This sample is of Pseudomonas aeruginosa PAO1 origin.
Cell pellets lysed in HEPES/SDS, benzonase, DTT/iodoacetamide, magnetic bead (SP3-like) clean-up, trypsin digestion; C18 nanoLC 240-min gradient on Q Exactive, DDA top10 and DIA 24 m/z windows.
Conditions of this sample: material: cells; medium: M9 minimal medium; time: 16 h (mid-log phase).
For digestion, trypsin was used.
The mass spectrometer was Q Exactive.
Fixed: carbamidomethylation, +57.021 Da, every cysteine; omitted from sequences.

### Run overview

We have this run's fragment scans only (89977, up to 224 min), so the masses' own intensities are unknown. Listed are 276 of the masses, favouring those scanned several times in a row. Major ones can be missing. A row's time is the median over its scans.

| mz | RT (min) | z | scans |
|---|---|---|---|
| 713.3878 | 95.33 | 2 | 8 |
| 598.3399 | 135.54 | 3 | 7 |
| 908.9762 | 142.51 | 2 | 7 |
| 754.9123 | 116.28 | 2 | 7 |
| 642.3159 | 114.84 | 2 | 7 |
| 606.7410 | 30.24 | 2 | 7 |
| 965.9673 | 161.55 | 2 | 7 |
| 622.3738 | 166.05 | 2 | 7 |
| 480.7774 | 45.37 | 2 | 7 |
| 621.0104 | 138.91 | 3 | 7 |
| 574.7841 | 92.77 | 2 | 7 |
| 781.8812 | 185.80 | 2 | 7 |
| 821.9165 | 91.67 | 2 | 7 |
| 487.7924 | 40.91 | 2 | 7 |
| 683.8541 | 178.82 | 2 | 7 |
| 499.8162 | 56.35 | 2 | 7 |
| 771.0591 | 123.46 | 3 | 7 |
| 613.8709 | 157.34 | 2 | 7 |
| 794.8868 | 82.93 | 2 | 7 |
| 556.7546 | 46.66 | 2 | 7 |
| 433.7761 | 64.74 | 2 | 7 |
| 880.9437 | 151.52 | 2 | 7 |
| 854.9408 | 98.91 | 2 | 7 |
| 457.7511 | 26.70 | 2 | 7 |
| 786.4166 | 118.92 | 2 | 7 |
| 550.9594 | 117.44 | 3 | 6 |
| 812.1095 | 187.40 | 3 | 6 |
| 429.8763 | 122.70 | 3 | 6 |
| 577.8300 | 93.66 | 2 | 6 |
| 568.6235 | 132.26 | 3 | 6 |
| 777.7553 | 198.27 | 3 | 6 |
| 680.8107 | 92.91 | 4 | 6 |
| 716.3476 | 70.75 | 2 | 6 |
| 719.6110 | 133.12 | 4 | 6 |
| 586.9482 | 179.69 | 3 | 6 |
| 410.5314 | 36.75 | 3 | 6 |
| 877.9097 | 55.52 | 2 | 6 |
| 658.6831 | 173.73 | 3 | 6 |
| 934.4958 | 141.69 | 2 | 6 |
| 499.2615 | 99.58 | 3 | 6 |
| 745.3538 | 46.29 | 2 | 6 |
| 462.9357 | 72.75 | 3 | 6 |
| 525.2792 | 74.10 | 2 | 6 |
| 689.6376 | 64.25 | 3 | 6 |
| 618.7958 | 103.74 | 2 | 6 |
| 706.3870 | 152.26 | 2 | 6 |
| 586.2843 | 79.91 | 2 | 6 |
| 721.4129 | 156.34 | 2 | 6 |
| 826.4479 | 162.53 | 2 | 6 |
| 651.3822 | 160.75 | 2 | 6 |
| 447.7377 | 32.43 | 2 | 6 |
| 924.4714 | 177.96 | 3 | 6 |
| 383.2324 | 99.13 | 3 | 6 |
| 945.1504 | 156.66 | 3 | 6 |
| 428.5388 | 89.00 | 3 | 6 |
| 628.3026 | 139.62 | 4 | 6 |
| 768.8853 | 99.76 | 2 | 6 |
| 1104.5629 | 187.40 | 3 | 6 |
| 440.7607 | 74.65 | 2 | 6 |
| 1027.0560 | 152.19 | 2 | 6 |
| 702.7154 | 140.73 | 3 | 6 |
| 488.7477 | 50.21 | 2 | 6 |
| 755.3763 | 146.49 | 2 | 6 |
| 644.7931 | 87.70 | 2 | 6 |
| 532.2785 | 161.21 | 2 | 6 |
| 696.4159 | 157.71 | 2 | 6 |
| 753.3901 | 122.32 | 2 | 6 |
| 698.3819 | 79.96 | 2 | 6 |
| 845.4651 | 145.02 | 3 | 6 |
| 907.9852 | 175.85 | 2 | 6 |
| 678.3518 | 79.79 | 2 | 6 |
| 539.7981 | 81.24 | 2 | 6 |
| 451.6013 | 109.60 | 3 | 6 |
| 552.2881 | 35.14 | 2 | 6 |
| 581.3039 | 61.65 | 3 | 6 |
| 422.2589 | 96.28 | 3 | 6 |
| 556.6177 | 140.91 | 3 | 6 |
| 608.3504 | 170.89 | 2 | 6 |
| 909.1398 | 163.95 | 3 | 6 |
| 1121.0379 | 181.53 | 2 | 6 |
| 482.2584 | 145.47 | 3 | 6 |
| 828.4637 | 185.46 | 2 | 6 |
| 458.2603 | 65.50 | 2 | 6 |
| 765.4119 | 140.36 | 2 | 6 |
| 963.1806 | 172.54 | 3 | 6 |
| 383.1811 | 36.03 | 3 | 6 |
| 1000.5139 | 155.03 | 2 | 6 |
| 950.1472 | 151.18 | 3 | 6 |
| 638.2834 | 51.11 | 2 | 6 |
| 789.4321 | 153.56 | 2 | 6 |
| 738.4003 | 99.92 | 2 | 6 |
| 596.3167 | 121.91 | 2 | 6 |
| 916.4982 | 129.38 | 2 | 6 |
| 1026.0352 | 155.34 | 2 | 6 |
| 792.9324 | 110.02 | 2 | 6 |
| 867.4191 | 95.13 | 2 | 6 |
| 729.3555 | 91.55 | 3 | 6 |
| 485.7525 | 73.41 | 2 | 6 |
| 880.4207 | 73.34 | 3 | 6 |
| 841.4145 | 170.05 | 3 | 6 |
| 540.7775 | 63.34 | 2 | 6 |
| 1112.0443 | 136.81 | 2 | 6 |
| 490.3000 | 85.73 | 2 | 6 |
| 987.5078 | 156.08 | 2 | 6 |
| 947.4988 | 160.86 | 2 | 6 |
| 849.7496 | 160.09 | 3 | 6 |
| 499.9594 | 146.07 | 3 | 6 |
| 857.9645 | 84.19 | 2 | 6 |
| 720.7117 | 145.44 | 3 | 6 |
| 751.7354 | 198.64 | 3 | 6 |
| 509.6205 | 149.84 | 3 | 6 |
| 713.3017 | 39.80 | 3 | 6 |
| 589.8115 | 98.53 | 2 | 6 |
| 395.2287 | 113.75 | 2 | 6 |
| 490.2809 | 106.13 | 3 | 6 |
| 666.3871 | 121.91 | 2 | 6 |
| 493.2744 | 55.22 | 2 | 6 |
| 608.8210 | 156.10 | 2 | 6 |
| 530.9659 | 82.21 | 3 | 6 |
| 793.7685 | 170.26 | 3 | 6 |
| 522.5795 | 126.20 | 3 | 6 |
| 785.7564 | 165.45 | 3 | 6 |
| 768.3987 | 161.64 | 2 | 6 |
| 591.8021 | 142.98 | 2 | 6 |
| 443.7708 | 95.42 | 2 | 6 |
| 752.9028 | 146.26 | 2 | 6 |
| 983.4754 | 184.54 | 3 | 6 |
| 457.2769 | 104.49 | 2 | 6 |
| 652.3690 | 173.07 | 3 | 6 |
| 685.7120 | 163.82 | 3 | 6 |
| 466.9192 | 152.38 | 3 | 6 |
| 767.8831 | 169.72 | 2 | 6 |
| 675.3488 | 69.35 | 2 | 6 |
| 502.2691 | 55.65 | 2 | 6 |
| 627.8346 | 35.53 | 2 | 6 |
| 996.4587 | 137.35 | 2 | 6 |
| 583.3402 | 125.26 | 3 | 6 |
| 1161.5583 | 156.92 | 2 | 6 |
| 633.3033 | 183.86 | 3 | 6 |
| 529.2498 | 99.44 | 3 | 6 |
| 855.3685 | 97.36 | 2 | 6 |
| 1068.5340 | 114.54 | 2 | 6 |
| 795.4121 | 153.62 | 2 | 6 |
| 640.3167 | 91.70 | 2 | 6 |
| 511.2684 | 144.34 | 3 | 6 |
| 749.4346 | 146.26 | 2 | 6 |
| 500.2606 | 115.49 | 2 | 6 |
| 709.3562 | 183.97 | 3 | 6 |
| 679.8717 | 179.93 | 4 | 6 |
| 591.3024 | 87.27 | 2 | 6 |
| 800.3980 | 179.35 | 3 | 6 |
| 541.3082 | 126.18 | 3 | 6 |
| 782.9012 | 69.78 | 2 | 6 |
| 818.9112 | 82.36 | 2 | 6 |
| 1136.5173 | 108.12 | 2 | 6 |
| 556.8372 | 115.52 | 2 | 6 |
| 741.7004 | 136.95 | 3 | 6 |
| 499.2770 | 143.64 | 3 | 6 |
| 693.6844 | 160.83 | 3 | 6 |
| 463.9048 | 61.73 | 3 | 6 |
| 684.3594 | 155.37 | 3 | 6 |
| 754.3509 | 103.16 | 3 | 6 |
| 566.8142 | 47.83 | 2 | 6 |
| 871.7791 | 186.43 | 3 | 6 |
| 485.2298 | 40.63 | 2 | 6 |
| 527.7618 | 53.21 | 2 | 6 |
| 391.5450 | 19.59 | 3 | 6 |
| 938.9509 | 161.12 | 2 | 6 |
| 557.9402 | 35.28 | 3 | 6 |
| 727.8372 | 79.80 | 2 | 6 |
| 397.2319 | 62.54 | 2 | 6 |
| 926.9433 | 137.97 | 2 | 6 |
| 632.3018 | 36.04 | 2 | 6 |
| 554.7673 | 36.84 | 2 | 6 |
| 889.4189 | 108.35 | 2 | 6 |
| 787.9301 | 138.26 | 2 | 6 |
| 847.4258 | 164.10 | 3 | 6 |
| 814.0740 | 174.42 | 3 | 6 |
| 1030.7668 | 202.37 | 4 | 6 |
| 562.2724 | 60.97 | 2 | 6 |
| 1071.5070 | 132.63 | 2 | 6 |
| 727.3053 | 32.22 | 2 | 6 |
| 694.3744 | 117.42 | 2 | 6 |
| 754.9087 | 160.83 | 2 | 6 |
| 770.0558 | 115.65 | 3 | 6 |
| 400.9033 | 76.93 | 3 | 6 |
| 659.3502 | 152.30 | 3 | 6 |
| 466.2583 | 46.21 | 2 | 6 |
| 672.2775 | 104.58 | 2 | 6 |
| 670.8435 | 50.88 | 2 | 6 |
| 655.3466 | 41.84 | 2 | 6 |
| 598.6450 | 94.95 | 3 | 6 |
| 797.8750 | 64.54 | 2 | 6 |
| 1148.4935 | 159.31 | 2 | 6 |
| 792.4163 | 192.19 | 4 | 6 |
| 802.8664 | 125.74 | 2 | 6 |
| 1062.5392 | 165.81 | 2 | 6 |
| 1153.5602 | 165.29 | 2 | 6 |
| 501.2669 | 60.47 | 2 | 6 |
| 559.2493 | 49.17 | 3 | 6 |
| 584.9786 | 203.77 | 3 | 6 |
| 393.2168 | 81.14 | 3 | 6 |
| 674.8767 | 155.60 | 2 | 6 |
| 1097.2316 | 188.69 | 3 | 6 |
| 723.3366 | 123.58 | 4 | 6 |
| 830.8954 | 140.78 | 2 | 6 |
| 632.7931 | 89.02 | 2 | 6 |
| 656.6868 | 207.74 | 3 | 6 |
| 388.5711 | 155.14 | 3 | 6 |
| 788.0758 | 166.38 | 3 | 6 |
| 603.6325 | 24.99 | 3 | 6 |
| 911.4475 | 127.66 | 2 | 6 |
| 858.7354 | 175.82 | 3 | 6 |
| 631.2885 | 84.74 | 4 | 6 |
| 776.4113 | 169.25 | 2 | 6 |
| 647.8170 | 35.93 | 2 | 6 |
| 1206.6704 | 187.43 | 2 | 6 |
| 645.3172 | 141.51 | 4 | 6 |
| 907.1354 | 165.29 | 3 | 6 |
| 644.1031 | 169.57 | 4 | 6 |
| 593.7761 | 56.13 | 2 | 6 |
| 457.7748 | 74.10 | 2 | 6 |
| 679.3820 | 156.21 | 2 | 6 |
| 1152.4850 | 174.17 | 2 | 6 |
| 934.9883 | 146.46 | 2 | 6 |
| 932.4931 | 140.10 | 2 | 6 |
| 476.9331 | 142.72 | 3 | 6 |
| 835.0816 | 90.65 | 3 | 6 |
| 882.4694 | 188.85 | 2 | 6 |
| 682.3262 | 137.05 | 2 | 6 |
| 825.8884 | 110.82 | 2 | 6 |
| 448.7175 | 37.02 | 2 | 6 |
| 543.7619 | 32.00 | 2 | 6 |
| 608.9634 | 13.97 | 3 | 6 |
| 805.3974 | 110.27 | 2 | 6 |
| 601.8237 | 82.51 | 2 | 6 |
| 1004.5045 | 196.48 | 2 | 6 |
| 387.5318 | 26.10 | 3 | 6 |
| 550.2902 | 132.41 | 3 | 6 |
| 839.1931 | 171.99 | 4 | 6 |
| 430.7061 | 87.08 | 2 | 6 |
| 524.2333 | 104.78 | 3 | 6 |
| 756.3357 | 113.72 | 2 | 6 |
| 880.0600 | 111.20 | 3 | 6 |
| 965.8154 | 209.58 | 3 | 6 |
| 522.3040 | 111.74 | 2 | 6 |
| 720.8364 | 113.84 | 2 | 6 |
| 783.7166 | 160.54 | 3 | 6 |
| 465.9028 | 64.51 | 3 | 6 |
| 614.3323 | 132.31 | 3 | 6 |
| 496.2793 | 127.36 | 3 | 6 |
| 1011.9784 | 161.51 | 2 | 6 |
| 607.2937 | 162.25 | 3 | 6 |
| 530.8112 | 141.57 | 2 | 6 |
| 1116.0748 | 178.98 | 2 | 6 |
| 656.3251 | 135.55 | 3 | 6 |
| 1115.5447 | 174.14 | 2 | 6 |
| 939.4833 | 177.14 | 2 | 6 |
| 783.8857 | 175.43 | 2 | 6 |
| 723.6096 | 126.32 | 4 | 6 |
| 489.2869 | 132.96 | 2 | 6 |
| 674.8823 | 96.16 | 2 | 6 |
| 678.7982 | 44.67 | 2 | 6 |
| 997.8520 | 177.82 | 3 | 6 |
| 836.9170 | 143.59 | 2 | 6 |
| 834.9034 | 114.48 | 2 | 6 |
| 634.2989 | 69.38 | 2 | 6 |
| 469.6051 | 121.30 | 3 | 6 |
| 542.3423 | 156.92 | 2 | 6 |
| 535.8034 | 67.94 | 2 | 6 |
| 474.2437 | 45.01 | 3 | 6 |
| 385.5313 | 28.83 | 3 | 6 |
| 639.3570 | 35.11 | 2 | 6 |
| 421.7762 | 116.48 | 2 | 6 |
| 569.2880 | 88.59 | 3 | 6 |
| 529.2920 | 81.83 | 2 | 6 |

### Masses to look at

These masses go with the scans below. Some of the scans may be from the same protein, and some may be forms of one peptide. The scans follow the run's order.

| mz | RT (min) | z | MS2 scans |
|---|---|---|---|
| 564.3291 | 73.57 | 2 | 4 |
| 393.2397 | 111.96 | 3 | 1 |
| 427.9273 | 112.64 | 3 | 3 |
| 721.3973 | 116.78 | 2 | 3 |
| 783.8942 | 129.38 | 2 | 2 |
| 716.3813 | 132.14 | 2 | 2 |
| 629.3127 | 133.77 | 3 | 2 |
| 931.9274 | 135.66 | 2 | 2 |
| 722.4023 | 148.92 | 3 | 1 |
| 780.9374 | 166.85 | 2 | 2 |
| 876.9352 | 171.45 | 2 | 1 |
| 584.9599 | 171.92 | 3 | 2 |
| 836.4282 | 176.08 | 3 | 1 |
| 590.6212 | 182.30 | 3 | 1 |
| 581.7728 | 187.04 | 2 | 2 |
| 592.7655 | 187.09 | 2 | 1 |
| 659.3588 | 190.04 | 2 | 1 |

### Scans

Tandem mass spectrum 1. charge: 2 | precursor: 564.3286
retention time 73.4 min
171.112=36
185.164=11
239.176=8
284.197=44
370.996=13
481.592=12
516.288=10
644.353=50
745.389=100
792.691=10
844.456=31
Fragment ions: 516.288 y6, 644.353 y8 +GA, 745.389 y9 +T, 844.456 y10 +V, 171.112 b2 +VA, 284.197 b3 +I
Best candidate: VAIVTGAGGGIGR, probability 90%

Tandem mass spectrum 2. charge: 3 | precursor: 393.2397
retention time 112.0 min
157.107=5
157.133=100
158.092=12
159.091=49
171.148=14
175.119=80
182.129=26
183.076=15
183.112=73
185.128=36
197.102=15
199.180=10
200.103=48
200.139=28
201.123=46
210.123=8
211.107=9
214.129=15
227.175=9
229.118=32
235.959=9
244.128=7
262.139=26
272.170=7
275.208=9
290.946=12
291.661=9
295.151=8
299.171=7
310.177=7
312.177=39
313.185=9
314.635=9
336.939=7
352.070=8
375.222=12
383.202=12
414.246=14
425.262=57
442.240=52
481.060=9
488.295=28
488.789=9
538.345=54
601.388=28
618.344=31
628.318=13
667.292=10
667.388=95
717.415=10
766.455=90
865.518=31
Fragment ions: 175.119 y1 +R, 312.177 y2 +H, 425.262 y3 +L, 538.345 y4 +L, 667.388 y5 +E, 766.455 y6 +V, 865.518 y7 +V, 185.128 b2 +LA, 313.185 b3 +Q, 157.107 y1-H2O, 158.092 y1-NH3, 295.151 y2-NH3, 375.222 y6-NH3^2+, 157.133 a2, 199.180 LL-CO internal, 200.103 AQ internal, 201.123 VE-CO internal, 211.107 VE-H2O internal, 227.175 LL internal, 229.118 VE internal, 299.171 AQV internal
Best candidate: LAQVVELLHR, probability 99%
Likely interfering peptide: GRVEWVEVDLDKK (4+), giving 214.129 b2, 275.208 y2, 442.240 b4, 618.344 y5, 628.318 b5, 717.415 y6

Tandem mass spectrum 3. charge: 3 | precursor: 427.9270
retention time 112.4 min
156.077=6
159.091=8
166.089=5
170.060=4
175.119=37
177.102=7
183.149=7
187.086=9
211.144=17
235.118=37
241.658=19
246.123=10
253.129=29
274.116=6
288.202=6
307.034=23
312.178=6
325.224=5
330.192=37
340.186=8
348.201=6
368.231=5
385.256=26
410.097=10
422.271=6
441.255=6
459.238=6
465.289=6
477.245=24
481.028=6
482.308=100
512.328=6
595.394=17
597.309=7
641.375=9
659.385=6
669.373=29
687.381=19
Fragment ions: 175.119 y1 +R, 288.202 y2 +L, 385.256 y3 +P, 482.308 y4 +P, 241.658 y4^2+, 595.394 y5 +I, 235.118 b2 +HP, 348.201 b3 +I, 477.245 b4 +E, 687.381 b6 +PI, 368.231 y3-NH3, 465.289 y4-NH3, 330.192 b3-H2O, 459.238 b4-H2O, 669.373 b6-H2O, 659.385 a6, 183.149 PI-CO internal, 211.144 PI internal, 340.186 PIE internal
Best candidate: HPIEPIIPPLR, probability 99%

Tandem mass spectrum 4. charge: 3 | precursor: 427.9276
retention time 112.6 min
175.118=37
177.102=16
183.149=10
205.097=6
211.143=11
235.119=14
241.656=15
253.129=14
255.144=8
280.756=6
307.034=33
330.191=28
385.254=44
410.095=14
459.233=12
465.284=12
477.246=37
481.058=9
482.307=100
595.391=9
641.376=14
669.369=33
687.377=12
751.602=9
The same precursor as scan 3 and at about the same time. Shared peaks include scan 3's b2, b4, b6, y1, y3, y4, y4^2+ and y5.
Fragment ions: 175.118 y1 +R, 385.254 y3 +PL, 482.307 y4 +P, 241.656 y4^2+, 595.391 y5 +I, 235.119 b2 +HP, 477.246 b4 +IE, 687.377 b6 +PI, 465.284 y4-NH3, 330.191 b3-H2O, 459.233 b4-H2O, 669.369 b6-H2O, 183.149 PI-CO internal, 211.143 PI internal
Best candidate: HPIEPIIPPLR, probability 99%

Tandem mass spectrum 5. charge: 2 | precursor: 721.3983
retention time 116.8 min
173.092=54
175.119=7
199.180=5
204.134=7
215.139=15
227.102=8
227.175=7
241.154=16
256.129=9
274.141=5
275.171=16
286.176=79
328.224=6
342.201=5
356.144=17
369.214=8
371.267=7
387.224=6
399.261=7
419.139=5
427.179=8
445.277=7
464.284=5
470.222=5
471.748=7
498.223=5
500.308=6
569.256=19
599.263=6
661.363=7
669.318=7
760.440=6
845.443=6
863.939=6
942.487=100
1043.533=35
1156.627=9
Fragment ions: 204.134 y2 +GK, 275.171 y3 +A, 445.277 y5 +AV, 845.443 y9, 942.487 y10 +P, 471.748 y10^2+, 1043.533 y11 +T, 1156.627 y12 +L, 173.092 b2 +TA, 286.176 b3 +L, 399.261 b4 +L, 500.308 b5 +T, 371.267 a4, 199.180 LL-CO internal, 215.139 LT internal, 227.102 PE internal, 227.175 LL internal, 328.224 LLT internal, 356.144 PEE internal, 427.179 PEEA internal, 498.223 PEEAA internal, 569.256 PEEAAA internal
Best candidate: TALLTPEEAAAVAGK, probability 99%

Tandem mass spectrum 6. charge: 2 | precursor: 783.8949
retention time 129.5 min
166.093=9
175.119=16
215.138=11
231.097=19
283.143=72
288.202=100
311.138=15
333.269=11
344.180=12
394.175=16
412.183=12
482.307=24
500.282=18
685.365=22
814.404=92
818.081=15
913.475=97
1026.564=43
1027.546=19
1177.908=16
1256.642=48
Fragment ions: 175.119 y1 +R, 288.202 y2 +L, 500.282 y4 +PD, 685.365 y6 +AN, 814.404 y7 +E, 913.475 y8 +V, 1026.564 y9 +L, 1256.642 y11 +TE, 311.138 b2 +FY, 412.183 b3 +T, 394.175 b3-H2O, 283.143 a2, 231.097 TE internal, 344.180 TEL internal
Best candidate: FYTELVEANPDLR, probability 99%

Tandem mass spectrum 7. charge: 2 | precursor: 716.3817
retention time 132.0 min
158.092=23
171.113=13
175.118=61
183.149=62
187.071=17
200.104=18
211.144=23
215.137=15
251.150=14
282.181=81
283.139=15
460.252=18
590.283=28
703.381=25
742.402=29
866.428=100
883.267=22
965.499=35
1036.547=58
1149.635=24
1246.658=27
Fragment ions: 175.118 y1 +R, 590.283 y6, 703.381 y7 +L, 866.428 y8 +Y, 965.499 y9 +V, 1036.547 y10 +A, 1149.635 y11 +L, 1246.658 y12 +P, 283.139 b3 +NAP, 158.092 a2, 171.113 AV internal, 183.149 PL-CO internal, 187.071 DA internal, 211.144 PL internal, 282.181 APL internal
Best candidate: NAPLAVYLASDAAR, probability 99%

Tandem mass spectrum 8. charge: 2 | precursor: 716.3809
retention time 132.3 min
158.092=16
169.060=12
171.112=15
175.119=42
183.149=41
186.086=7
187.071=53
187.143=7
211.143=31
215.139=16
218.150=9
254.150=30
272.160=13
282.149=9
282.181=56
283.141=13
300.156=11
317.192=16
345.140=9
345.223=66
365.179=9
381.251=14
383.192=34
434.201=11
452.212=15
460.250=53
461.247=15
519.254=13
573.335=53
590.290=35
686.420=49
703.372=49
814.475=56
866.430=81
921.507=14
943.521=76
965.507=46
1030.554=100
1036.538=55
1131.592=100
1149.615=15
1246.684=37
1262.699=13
Same precursor as scan 7 and at about the same time. Shared peaks include scan 7's y1, y6, y7, y8, y9, y10, y11 and y12.
Fragment ions: 175.119 y1 +R, 317.192 y3 +AA, 519.254 y5 +SD, 590.290 y6 +A, 703.372 y7 +L, 866.430 y8 +Y, 965.507 y9 +V, 1036.538 y10 +A, 1149.615 y11 +L, 1246.684 y12 +P, 186.086 b2 +NA, 283.141 b3 +P, 169.060 b2-NH3, 158.092 a2, 254.150 LAS-H2O internal, 272.160 LAS internal, 282.181 APL internal, 345.140 ASDA internal, 381.251 PLAV internal
Best candidate: NAPLAVYLASDAAR, probability 99%
Likely interfering peptide: EGITSEQLIDAVR (2+), giving 187.071 b2, 300.156 b3, 345.223 y3, 460.250 y4, 573.335 y5, 686.420 y6, 814.475 y7, 943.521 y8, 1030.554 y9, 1131.592 y10

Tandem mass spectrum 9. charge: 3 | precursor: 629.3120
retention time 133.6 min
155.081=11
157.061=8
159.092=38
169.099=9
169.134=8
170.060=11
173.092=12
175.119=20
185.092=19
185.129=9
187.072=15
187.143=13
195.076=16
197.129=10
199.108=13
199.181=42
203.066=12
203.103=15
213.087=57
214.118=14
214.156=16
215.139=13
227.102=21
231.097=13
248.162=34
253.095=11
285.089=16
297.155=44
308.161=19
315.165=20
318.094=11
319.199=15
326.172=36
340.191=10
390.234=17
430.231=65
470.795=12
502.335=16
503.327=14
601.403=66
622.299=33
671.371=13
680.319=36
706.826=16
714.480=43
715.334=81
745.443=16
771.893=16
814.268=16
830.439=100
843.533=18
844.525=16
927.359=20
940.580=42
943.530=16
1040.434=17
Fragment ions: 248.162 y2 +TK, 319.199 y3 +A, 390.234 y4 +A, 503.327 y5 +I, 745.443 y7 +EI, 622.299 y11^2+, 715.334 y13^2+ +AD, 231.097 b2 +ET, 706.826 y13-NH3^2+, 213.087 b2-H2O, 326.172 b3-H2O, 203.103 a2
Best candidate: ETLIADMDDHEIIAATK, probability 99%

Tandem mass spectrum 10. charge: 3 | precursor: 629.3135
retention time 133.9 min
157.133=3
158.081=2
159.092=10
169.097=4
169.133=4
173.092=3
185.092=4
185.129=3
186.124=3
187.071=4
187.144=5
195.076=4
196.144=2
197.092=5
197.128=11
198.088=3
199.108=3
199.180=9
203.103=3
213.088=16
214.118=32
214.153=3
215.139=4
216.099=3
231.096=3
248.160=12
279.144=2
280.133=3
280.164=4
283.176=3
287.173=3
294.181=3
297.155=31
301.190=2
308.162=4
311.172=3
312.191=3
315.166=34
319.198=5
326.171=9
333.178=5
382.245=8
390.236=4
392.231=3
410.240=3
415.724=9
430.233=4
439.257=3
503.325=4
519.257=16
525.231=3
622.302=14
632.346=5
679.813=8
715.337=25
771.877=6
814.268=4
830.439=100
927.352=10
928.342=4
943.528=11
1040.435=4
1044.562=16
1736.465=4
The same precursor as scan 9 and at about the same time. Shared peaks include that scan's b2, y2, y3, y4, y5, y11^2+ and y13^2+.
Fragment ions: 248.160 y2 +TK, 319.198 y3 +A, 390.236 y4 +A, 503.325 y5 +I, 622.302 y11^2+, 679.813 y12^2+ +D, 715.337 y13^2+ +A, 771.877 y14^2+ +I, 231.096 b2 +ET, 301.190 y3-H2O, 213.088 b2-H2O, 326.171 b3-H2O, 439.257 b4-H2O, 203.103 a2
Best candidate: ETLIADMDDHEIIAATK, probability 99%
Likely interfering peptide: VNTLPTLWGEK (2+), giving 214.118 b2, 315.166 b3, 333.178 y3, 519.257 y4, 830.439 y7, 943.528 y8

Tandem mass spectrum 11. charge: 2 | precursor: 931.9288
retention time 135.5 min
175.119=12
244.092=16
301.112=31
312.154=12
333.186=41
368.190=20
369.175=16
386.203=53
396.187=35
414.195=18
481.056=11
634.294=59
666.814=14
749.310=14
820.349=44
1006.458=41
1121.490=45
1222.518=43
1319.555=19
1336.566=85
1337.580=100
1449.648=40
Fragment ions: 175.119 y1 +R, 333.186 y3 +SA, 634.294 y5 +WD, 749.310 y6 +D, 820.349 y7 +A, 1006.458 y9 +SV, 1121.490 y10 +D, 1222.518 y11 +T, 1336.566 y12 +N, 1449.648 y13 +I, 244.092 b3 +GGE, 301.112 b4 +G, 414.195 b5 +L, 1319.555 y12-NH3, 396.187 b5-H2O, 386.203 a5, 1337.580 y12 isotope
Best candidate: GGEGLINTDSVADWDSAR, probability 99%

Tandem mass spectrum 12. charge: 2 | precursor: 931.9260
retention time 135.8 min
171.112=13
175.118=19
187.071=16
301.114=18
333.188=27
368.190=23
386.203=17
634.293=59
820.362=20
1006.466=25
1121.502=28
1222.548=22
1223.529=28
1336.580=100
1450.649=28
Same precursor as scan 11 and at about the same time. The peaks in common include scan 11's b4, y1, y3, y5, y7, y9, y10 and y12.
Fragment ions: 175.118 y1 +R, 333.188 y3 +SA, 634.293 y5 +WD, 820.362 y7 +AD, 1006.466 y9 +SV, 1121.502 y10 +D, 1222.548 y11 +T, 1336.580 y12 +N, 301.114 b4, 171.112 GL internal, 187.071 GE internal
Best candidate: GGEGLINTDSVADWDSAR, probability 99%

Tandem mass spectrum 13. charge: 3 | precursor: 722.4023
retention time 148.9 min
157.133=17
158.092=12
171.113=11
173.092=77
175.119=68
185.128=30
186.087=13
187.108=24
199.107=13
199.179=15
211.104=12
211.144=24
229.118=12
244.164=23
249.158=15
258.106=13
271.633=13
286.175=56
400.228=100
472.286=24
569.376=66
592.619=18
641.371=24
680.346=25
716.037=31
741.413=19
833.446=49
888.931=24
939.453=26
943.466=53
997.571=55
Fragment ions: 175.119 y1 +R, 569.376 y5, 997.571 y10, 173.092 b2 +TA, 286.175 b3 +L, 158.092 y1-NH3
Best candidate: TALLTPEEAAAVAGKGDPALLR at M+1, probability 90%

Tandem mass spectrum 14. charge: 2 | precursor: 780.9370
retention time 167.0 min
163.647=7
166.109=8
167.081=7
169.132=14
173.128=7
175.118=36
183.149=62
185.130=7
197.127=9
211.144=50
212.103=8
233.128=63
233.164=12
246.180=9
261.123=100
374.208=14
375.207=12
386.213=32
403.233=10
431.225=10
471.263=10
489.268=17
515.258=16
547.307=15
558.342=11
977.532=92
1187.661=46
Fragment ions: 246.180 y2 +VK, 547.307 y5 +AET, 977.532 y9, 489.268 y9^2+, 1187.661 y11 +PI, 261.123 b2 +YP, 374.208 b3 +L, 471.263 b4 +P, 233.128 a2, 183.149 PL-CO internal, 185.130 IA internal, 211.144 PL internal, 431.225 IPYG internal
Best candidate: YPLPIPYGIAETVK, probability 90%

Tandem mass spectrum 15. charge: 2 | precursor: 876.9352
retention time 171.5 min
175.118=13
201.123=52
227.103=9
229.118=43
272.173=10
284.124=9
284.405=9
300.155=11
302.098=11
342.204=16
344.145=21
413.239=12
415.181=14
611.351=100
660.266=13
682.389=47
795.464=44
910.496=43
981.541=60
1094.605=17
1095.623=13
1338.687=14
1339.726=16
Fragment ions: 175.118 y1 +R, 272.173 y2 +P, 611.351 y5 +PEL, 682.389 y6 +A, 795.464 y7 +L, 910.496 y8 +D, 981.541 y9 +A, 1094.605 y10 +L, 1338.687 y12 +DE, 229.118 b2 +DL, 344.145 b3 +D, 415.181 b4 +A, 201.123 a2, 227.103 PE internal, 300.155 LDA internal, 302.098 DAD internal, 413.239 LADL internal
Best candidate: DLDADELADLAPELPR, probability 99%

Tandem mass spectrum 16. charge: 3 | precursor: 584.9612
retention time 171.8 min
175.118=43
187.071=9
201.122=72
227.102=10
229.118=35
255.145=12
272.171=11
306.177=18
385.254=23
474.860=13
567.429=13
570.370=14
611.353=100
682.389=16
Same neutral mass as scan 15, at another charge and at about the same time. The peaks in common include that scan's b2, y1, y2, y5 and y6.
Fragment ions: 175.118 y1 +R, 272.171 y2 +P, 385.254 y3 +L, 611.353 y5 +PE, 306.177 y5^2+, 682.389 y6 +A, 229.118 b2 +DL, 255.145 y2-NH3, 201.122 a2, 187.071 DA internal, 227.102 PE internal
Best candidate: DLDADELADLAPELPR, probability 90%

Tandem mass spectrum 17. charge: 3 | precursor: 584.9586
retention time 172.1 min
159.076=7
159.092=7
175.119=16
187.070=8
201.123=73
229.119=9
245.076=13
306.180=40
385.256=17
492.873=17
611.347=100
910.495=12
The same neutral mass as scan 15, in a different charge state. Shared peaks include scan 15's b2, y1, y5 and y8.
Fragment ions: 175.119 y1 +R, 385.256 y3 +LP, 611.347 y5 +PE, 306.180 y5^2+, 910.495 y8 +DLA, 229.119 b2 +DL, 201.123 a2, 159.076 DA-CO internal, 187.070 DA internal, 245.076 DE internal
Best candidate: DLDADELADLAPELPR, probability 90%

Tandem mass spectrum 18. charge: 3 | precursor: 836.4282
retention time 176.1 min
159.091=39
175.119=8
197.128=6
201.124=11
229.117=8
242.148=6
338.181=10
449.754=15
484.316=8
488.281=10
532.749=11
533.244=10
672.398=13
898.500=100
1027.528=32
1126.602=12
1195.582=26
Fragment ions: 175.119 y1 +R, 488.281 y4 +ELA, 672.398 y6 +AL, 898.500 y8 +PE, 449.754 y8^2+, 1027.528 y9 +E, 1126.602 y10 +V, 242.148 b2 +QL, 1195.582 b10, 532.749 b9-H2O^2+, 533.244 b9-NH3^2+, 201.124 VE-CO internal, 229.117 VE internal, 159.091 immonium W
Best candidate: QLFNQHANELWVEPEALELAR, probability 90%

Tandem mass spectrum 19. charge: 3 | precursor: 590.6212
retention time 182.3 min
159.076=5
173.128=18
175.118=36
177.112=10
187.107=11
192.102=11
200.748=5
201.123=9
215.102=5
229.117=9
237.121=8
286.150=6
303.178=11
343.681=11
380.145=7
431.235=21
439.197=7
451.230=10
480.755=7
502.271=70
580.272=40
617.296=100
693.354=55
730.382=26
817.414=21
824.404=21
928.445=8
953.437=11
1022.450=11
Fragment ions: 175.118 y1 +R, 303.178 y2 +Q, 431.235 y3 +Q, 502.271 y4 +A, 617.296 y5 +D, 730.382 y6 +L, 817.414 y7 +S, 215.102 b2 +DV, 451.230 b4 +VH, 580.272 b5 +E, 693.354 b6 +L, 824.404 b7 +M, 953.437 b8 +E, 286.150 y2-NH3, 928.445 y8-H2O, 1022.450 b9-H2O, 187.107 a2, 173.128 SL-CO internal, 201.123 SL internal, 229.117 LD internal
Best candidate: DVVHELMESLDAQQR, probability 99%

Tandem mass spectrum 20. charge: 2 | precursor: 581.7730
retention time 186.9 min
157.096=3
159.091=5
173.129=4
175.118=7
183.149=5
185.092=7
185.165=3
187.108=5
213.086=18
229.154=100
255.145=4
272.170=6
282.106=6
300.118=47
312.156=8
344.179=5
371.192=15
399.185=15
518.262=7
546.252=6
Fragment ions: 229.154 y2 +PI, 344.179 y3 +D, 185.092 b2 +SP, 300.118 b3 +D, 399.185 b4 +V, 546.252 b5 +F, 282.106 b3-H2O, 157.096 a2, 371.192 a4, 213.086 PD internal, 312.156 PDV internal, 159.091 immonium W
Best candidate: SPDVFSWDPI, probability 99%

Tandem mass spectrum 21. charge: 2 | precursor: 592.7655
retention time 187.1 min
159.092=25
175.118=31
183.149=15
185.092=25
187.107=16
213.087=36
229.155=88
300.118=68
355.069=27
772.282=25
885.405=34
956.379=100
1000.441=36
Fragment ions: 229.155 y2 +PI, 885.405 y7, 1000.441 y8 +D, 185.092 b2 +SP, 300.118 b3 +D, 956.379 b8, 213.087 PD internal, 159.092 immonium W
Best candidate: SPDVFSWDPI + a sodium ion in place of a proton (+21.982 Da) (site open), probability 40%

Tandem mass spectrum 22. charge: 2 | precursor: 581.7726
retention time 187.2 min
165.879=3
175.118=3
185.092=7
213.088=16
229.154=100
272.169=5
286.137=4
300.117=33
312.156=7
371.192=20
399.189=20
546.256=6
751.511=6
Same precursor as scan 20 and at about the same time. The peaks in common include scan 20's b2, b3, b4, b5 and y2.
Fragment ions: 229.154 y2 +PI, 185.092 b2 +SP, 300.117 b3 +D, 399.189 b4 +V, 546.256 b5 +F, 371.192 a4, 213.088 PD internal, 312.156 PDV internal
Best candidate: SPDVFSWDPI, probability 99%

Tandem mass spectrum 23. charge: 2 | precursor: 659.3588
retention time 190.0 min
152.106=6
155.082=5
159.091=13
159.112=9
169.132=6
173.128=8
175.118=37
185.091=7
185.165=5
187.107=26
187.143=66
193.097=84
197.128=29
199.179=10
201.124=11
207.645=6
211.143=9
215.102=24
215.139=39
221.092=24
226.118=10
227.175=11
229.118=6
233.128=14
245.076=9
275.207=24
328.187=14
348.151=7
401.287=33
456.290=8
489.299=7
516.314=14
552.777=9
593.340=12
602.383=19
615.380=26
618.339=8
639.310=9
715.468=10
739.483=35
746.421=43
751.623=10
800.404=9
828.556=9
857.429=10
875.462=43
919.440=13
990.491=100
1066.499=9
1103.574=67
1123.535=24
Fragment ions: 175.118 y1 +R, 401.287 y3 +LI, 516.314 y4 +D, 615.380 y5 +V, 746.421 y6 +M, 875.462 y7 +E, 990.491 y8 +D, 1103.574 y9 +I, 215.139 b2 +LT, 197.128 b2-H2O, 187.143 a2, 187.107 VD-CO internal, 199.179 LI-CO internal, 201.124 ID-CO internal, 215.102 VD internal, 227.175 LI internal, 229.118 ID internal, 245.076 DE internal, 328.187 VDL internal
Best candidate: LTIDEMVDLIR, probability 99%

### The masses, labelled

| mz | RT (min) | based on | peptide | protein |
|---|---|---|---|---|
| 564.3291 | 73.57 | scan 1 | VAIVTGAGGGIGR | Probable short-chain dehydrogenase (Q9I4V1) |
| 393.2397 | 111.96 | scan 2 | LAQVVELLHR | mgtE |
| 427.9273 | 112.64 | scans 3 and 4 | HPIEPIIPPLR | Xylulose 5-phosphate/Fructose 6-phosphate phosphoketolase N-terminal domain-containing protein (Q9HY13) |
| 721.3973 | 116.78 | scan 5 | TALLTPEEAAAVAGK | Xylulose 5-phosphate/Fructose 6-phosphate phosphoketolase N-terminal domain-containing protein (Q9HY13) |
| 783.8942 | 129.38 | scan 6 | FYTELVEANPDLR | Xylulose 5-phosphate/Fructose 6-phosphate phosphoketolase N-terminal domain-containing protein (Q9HY13) |
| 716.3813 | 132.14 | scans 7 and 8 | NAPLAVYLASDAAR | Probable short-chain dehydrogenase (Q9I4V1) |
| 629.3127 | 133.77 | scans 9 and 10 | ETLIADMDDHEIIAATK | mgtE |
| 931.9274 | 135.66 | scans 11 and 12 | GGEGLINTDSVADWDSAR | Probable short-chain dehydrogenase (Q9I4V1) |
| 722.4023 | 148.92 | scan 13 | TALLTPEEAAAVAGKGDPALLR at M+1 | Xylulose 5-phosphate/Fructose 6-phosphate phosphoketolase N-terminal domain-containing protein (Q9HY13) |
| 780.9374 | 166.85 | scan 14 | YPLPIPYGIAETVK | Xylulose 5-phosphate/Fructose 6-phosphate phosphoketolase N-terminal domain-containing protein (Q9HY13) |
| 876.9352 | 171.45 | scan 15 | DLDADELADLAPELPR | mgtE |
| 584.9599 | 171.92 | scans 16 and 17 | DLDADELADLAPELPR | mgtE |
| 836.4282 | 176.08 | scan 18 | QLFNQHANELWVEPEALELAR | Xylulose 5-phosphate/Fructose 6-phosphate phosphoketolase N-terminal domain-containing protein (Q9HY13) |
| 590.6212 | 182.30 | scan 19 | DVVHELMESLDAQQR | mgtE |
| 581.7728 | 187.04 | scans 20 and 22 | SPDVFSWDPI | Probable short-chain dehydrogenase (Q9I4V1) |
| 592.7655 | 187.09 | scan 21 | SPDVFSWDPI with a sodium ion in place of a proton (+21.982 Da) (unlocalised) (only a guess) | Probable short-chain dehydrogenase (Q9I4V1), if the peptide is right |
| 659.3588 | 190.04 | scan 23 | LTIDEMVDLIR | mgtE |

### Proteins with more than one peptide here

- Scans 1, 7, 8, 11, 12, 20 and 22: 4 peptides of Probable short-chain dehydrogenase (PA1023, Q9I4V1). These scans cover residues 10-22, 65-82, 228-241 and 296-305 of its 305 residues. Scan 21 may belong here too.
- Scans 2, 9, 10, 15, 16, 17, 19 and 23: 5 peptides of Magnesium transporter MgtE (mgtE, Q9I544). These scans cover residues 17-26, 106-153 and 276-286 of its 482 residues.
- Scans 3, 4, 5, 6, 13, 14 and 18: 6 peptides of Xylulose 5-phosphate/Fructose 6-phosphate phosphoketolase N-terminal domain-containing protein (PA3613, Q9HY13). These scans cover residues 329-342, 371-391, 413-423, 438-450 and 780-801 of its 801 residues.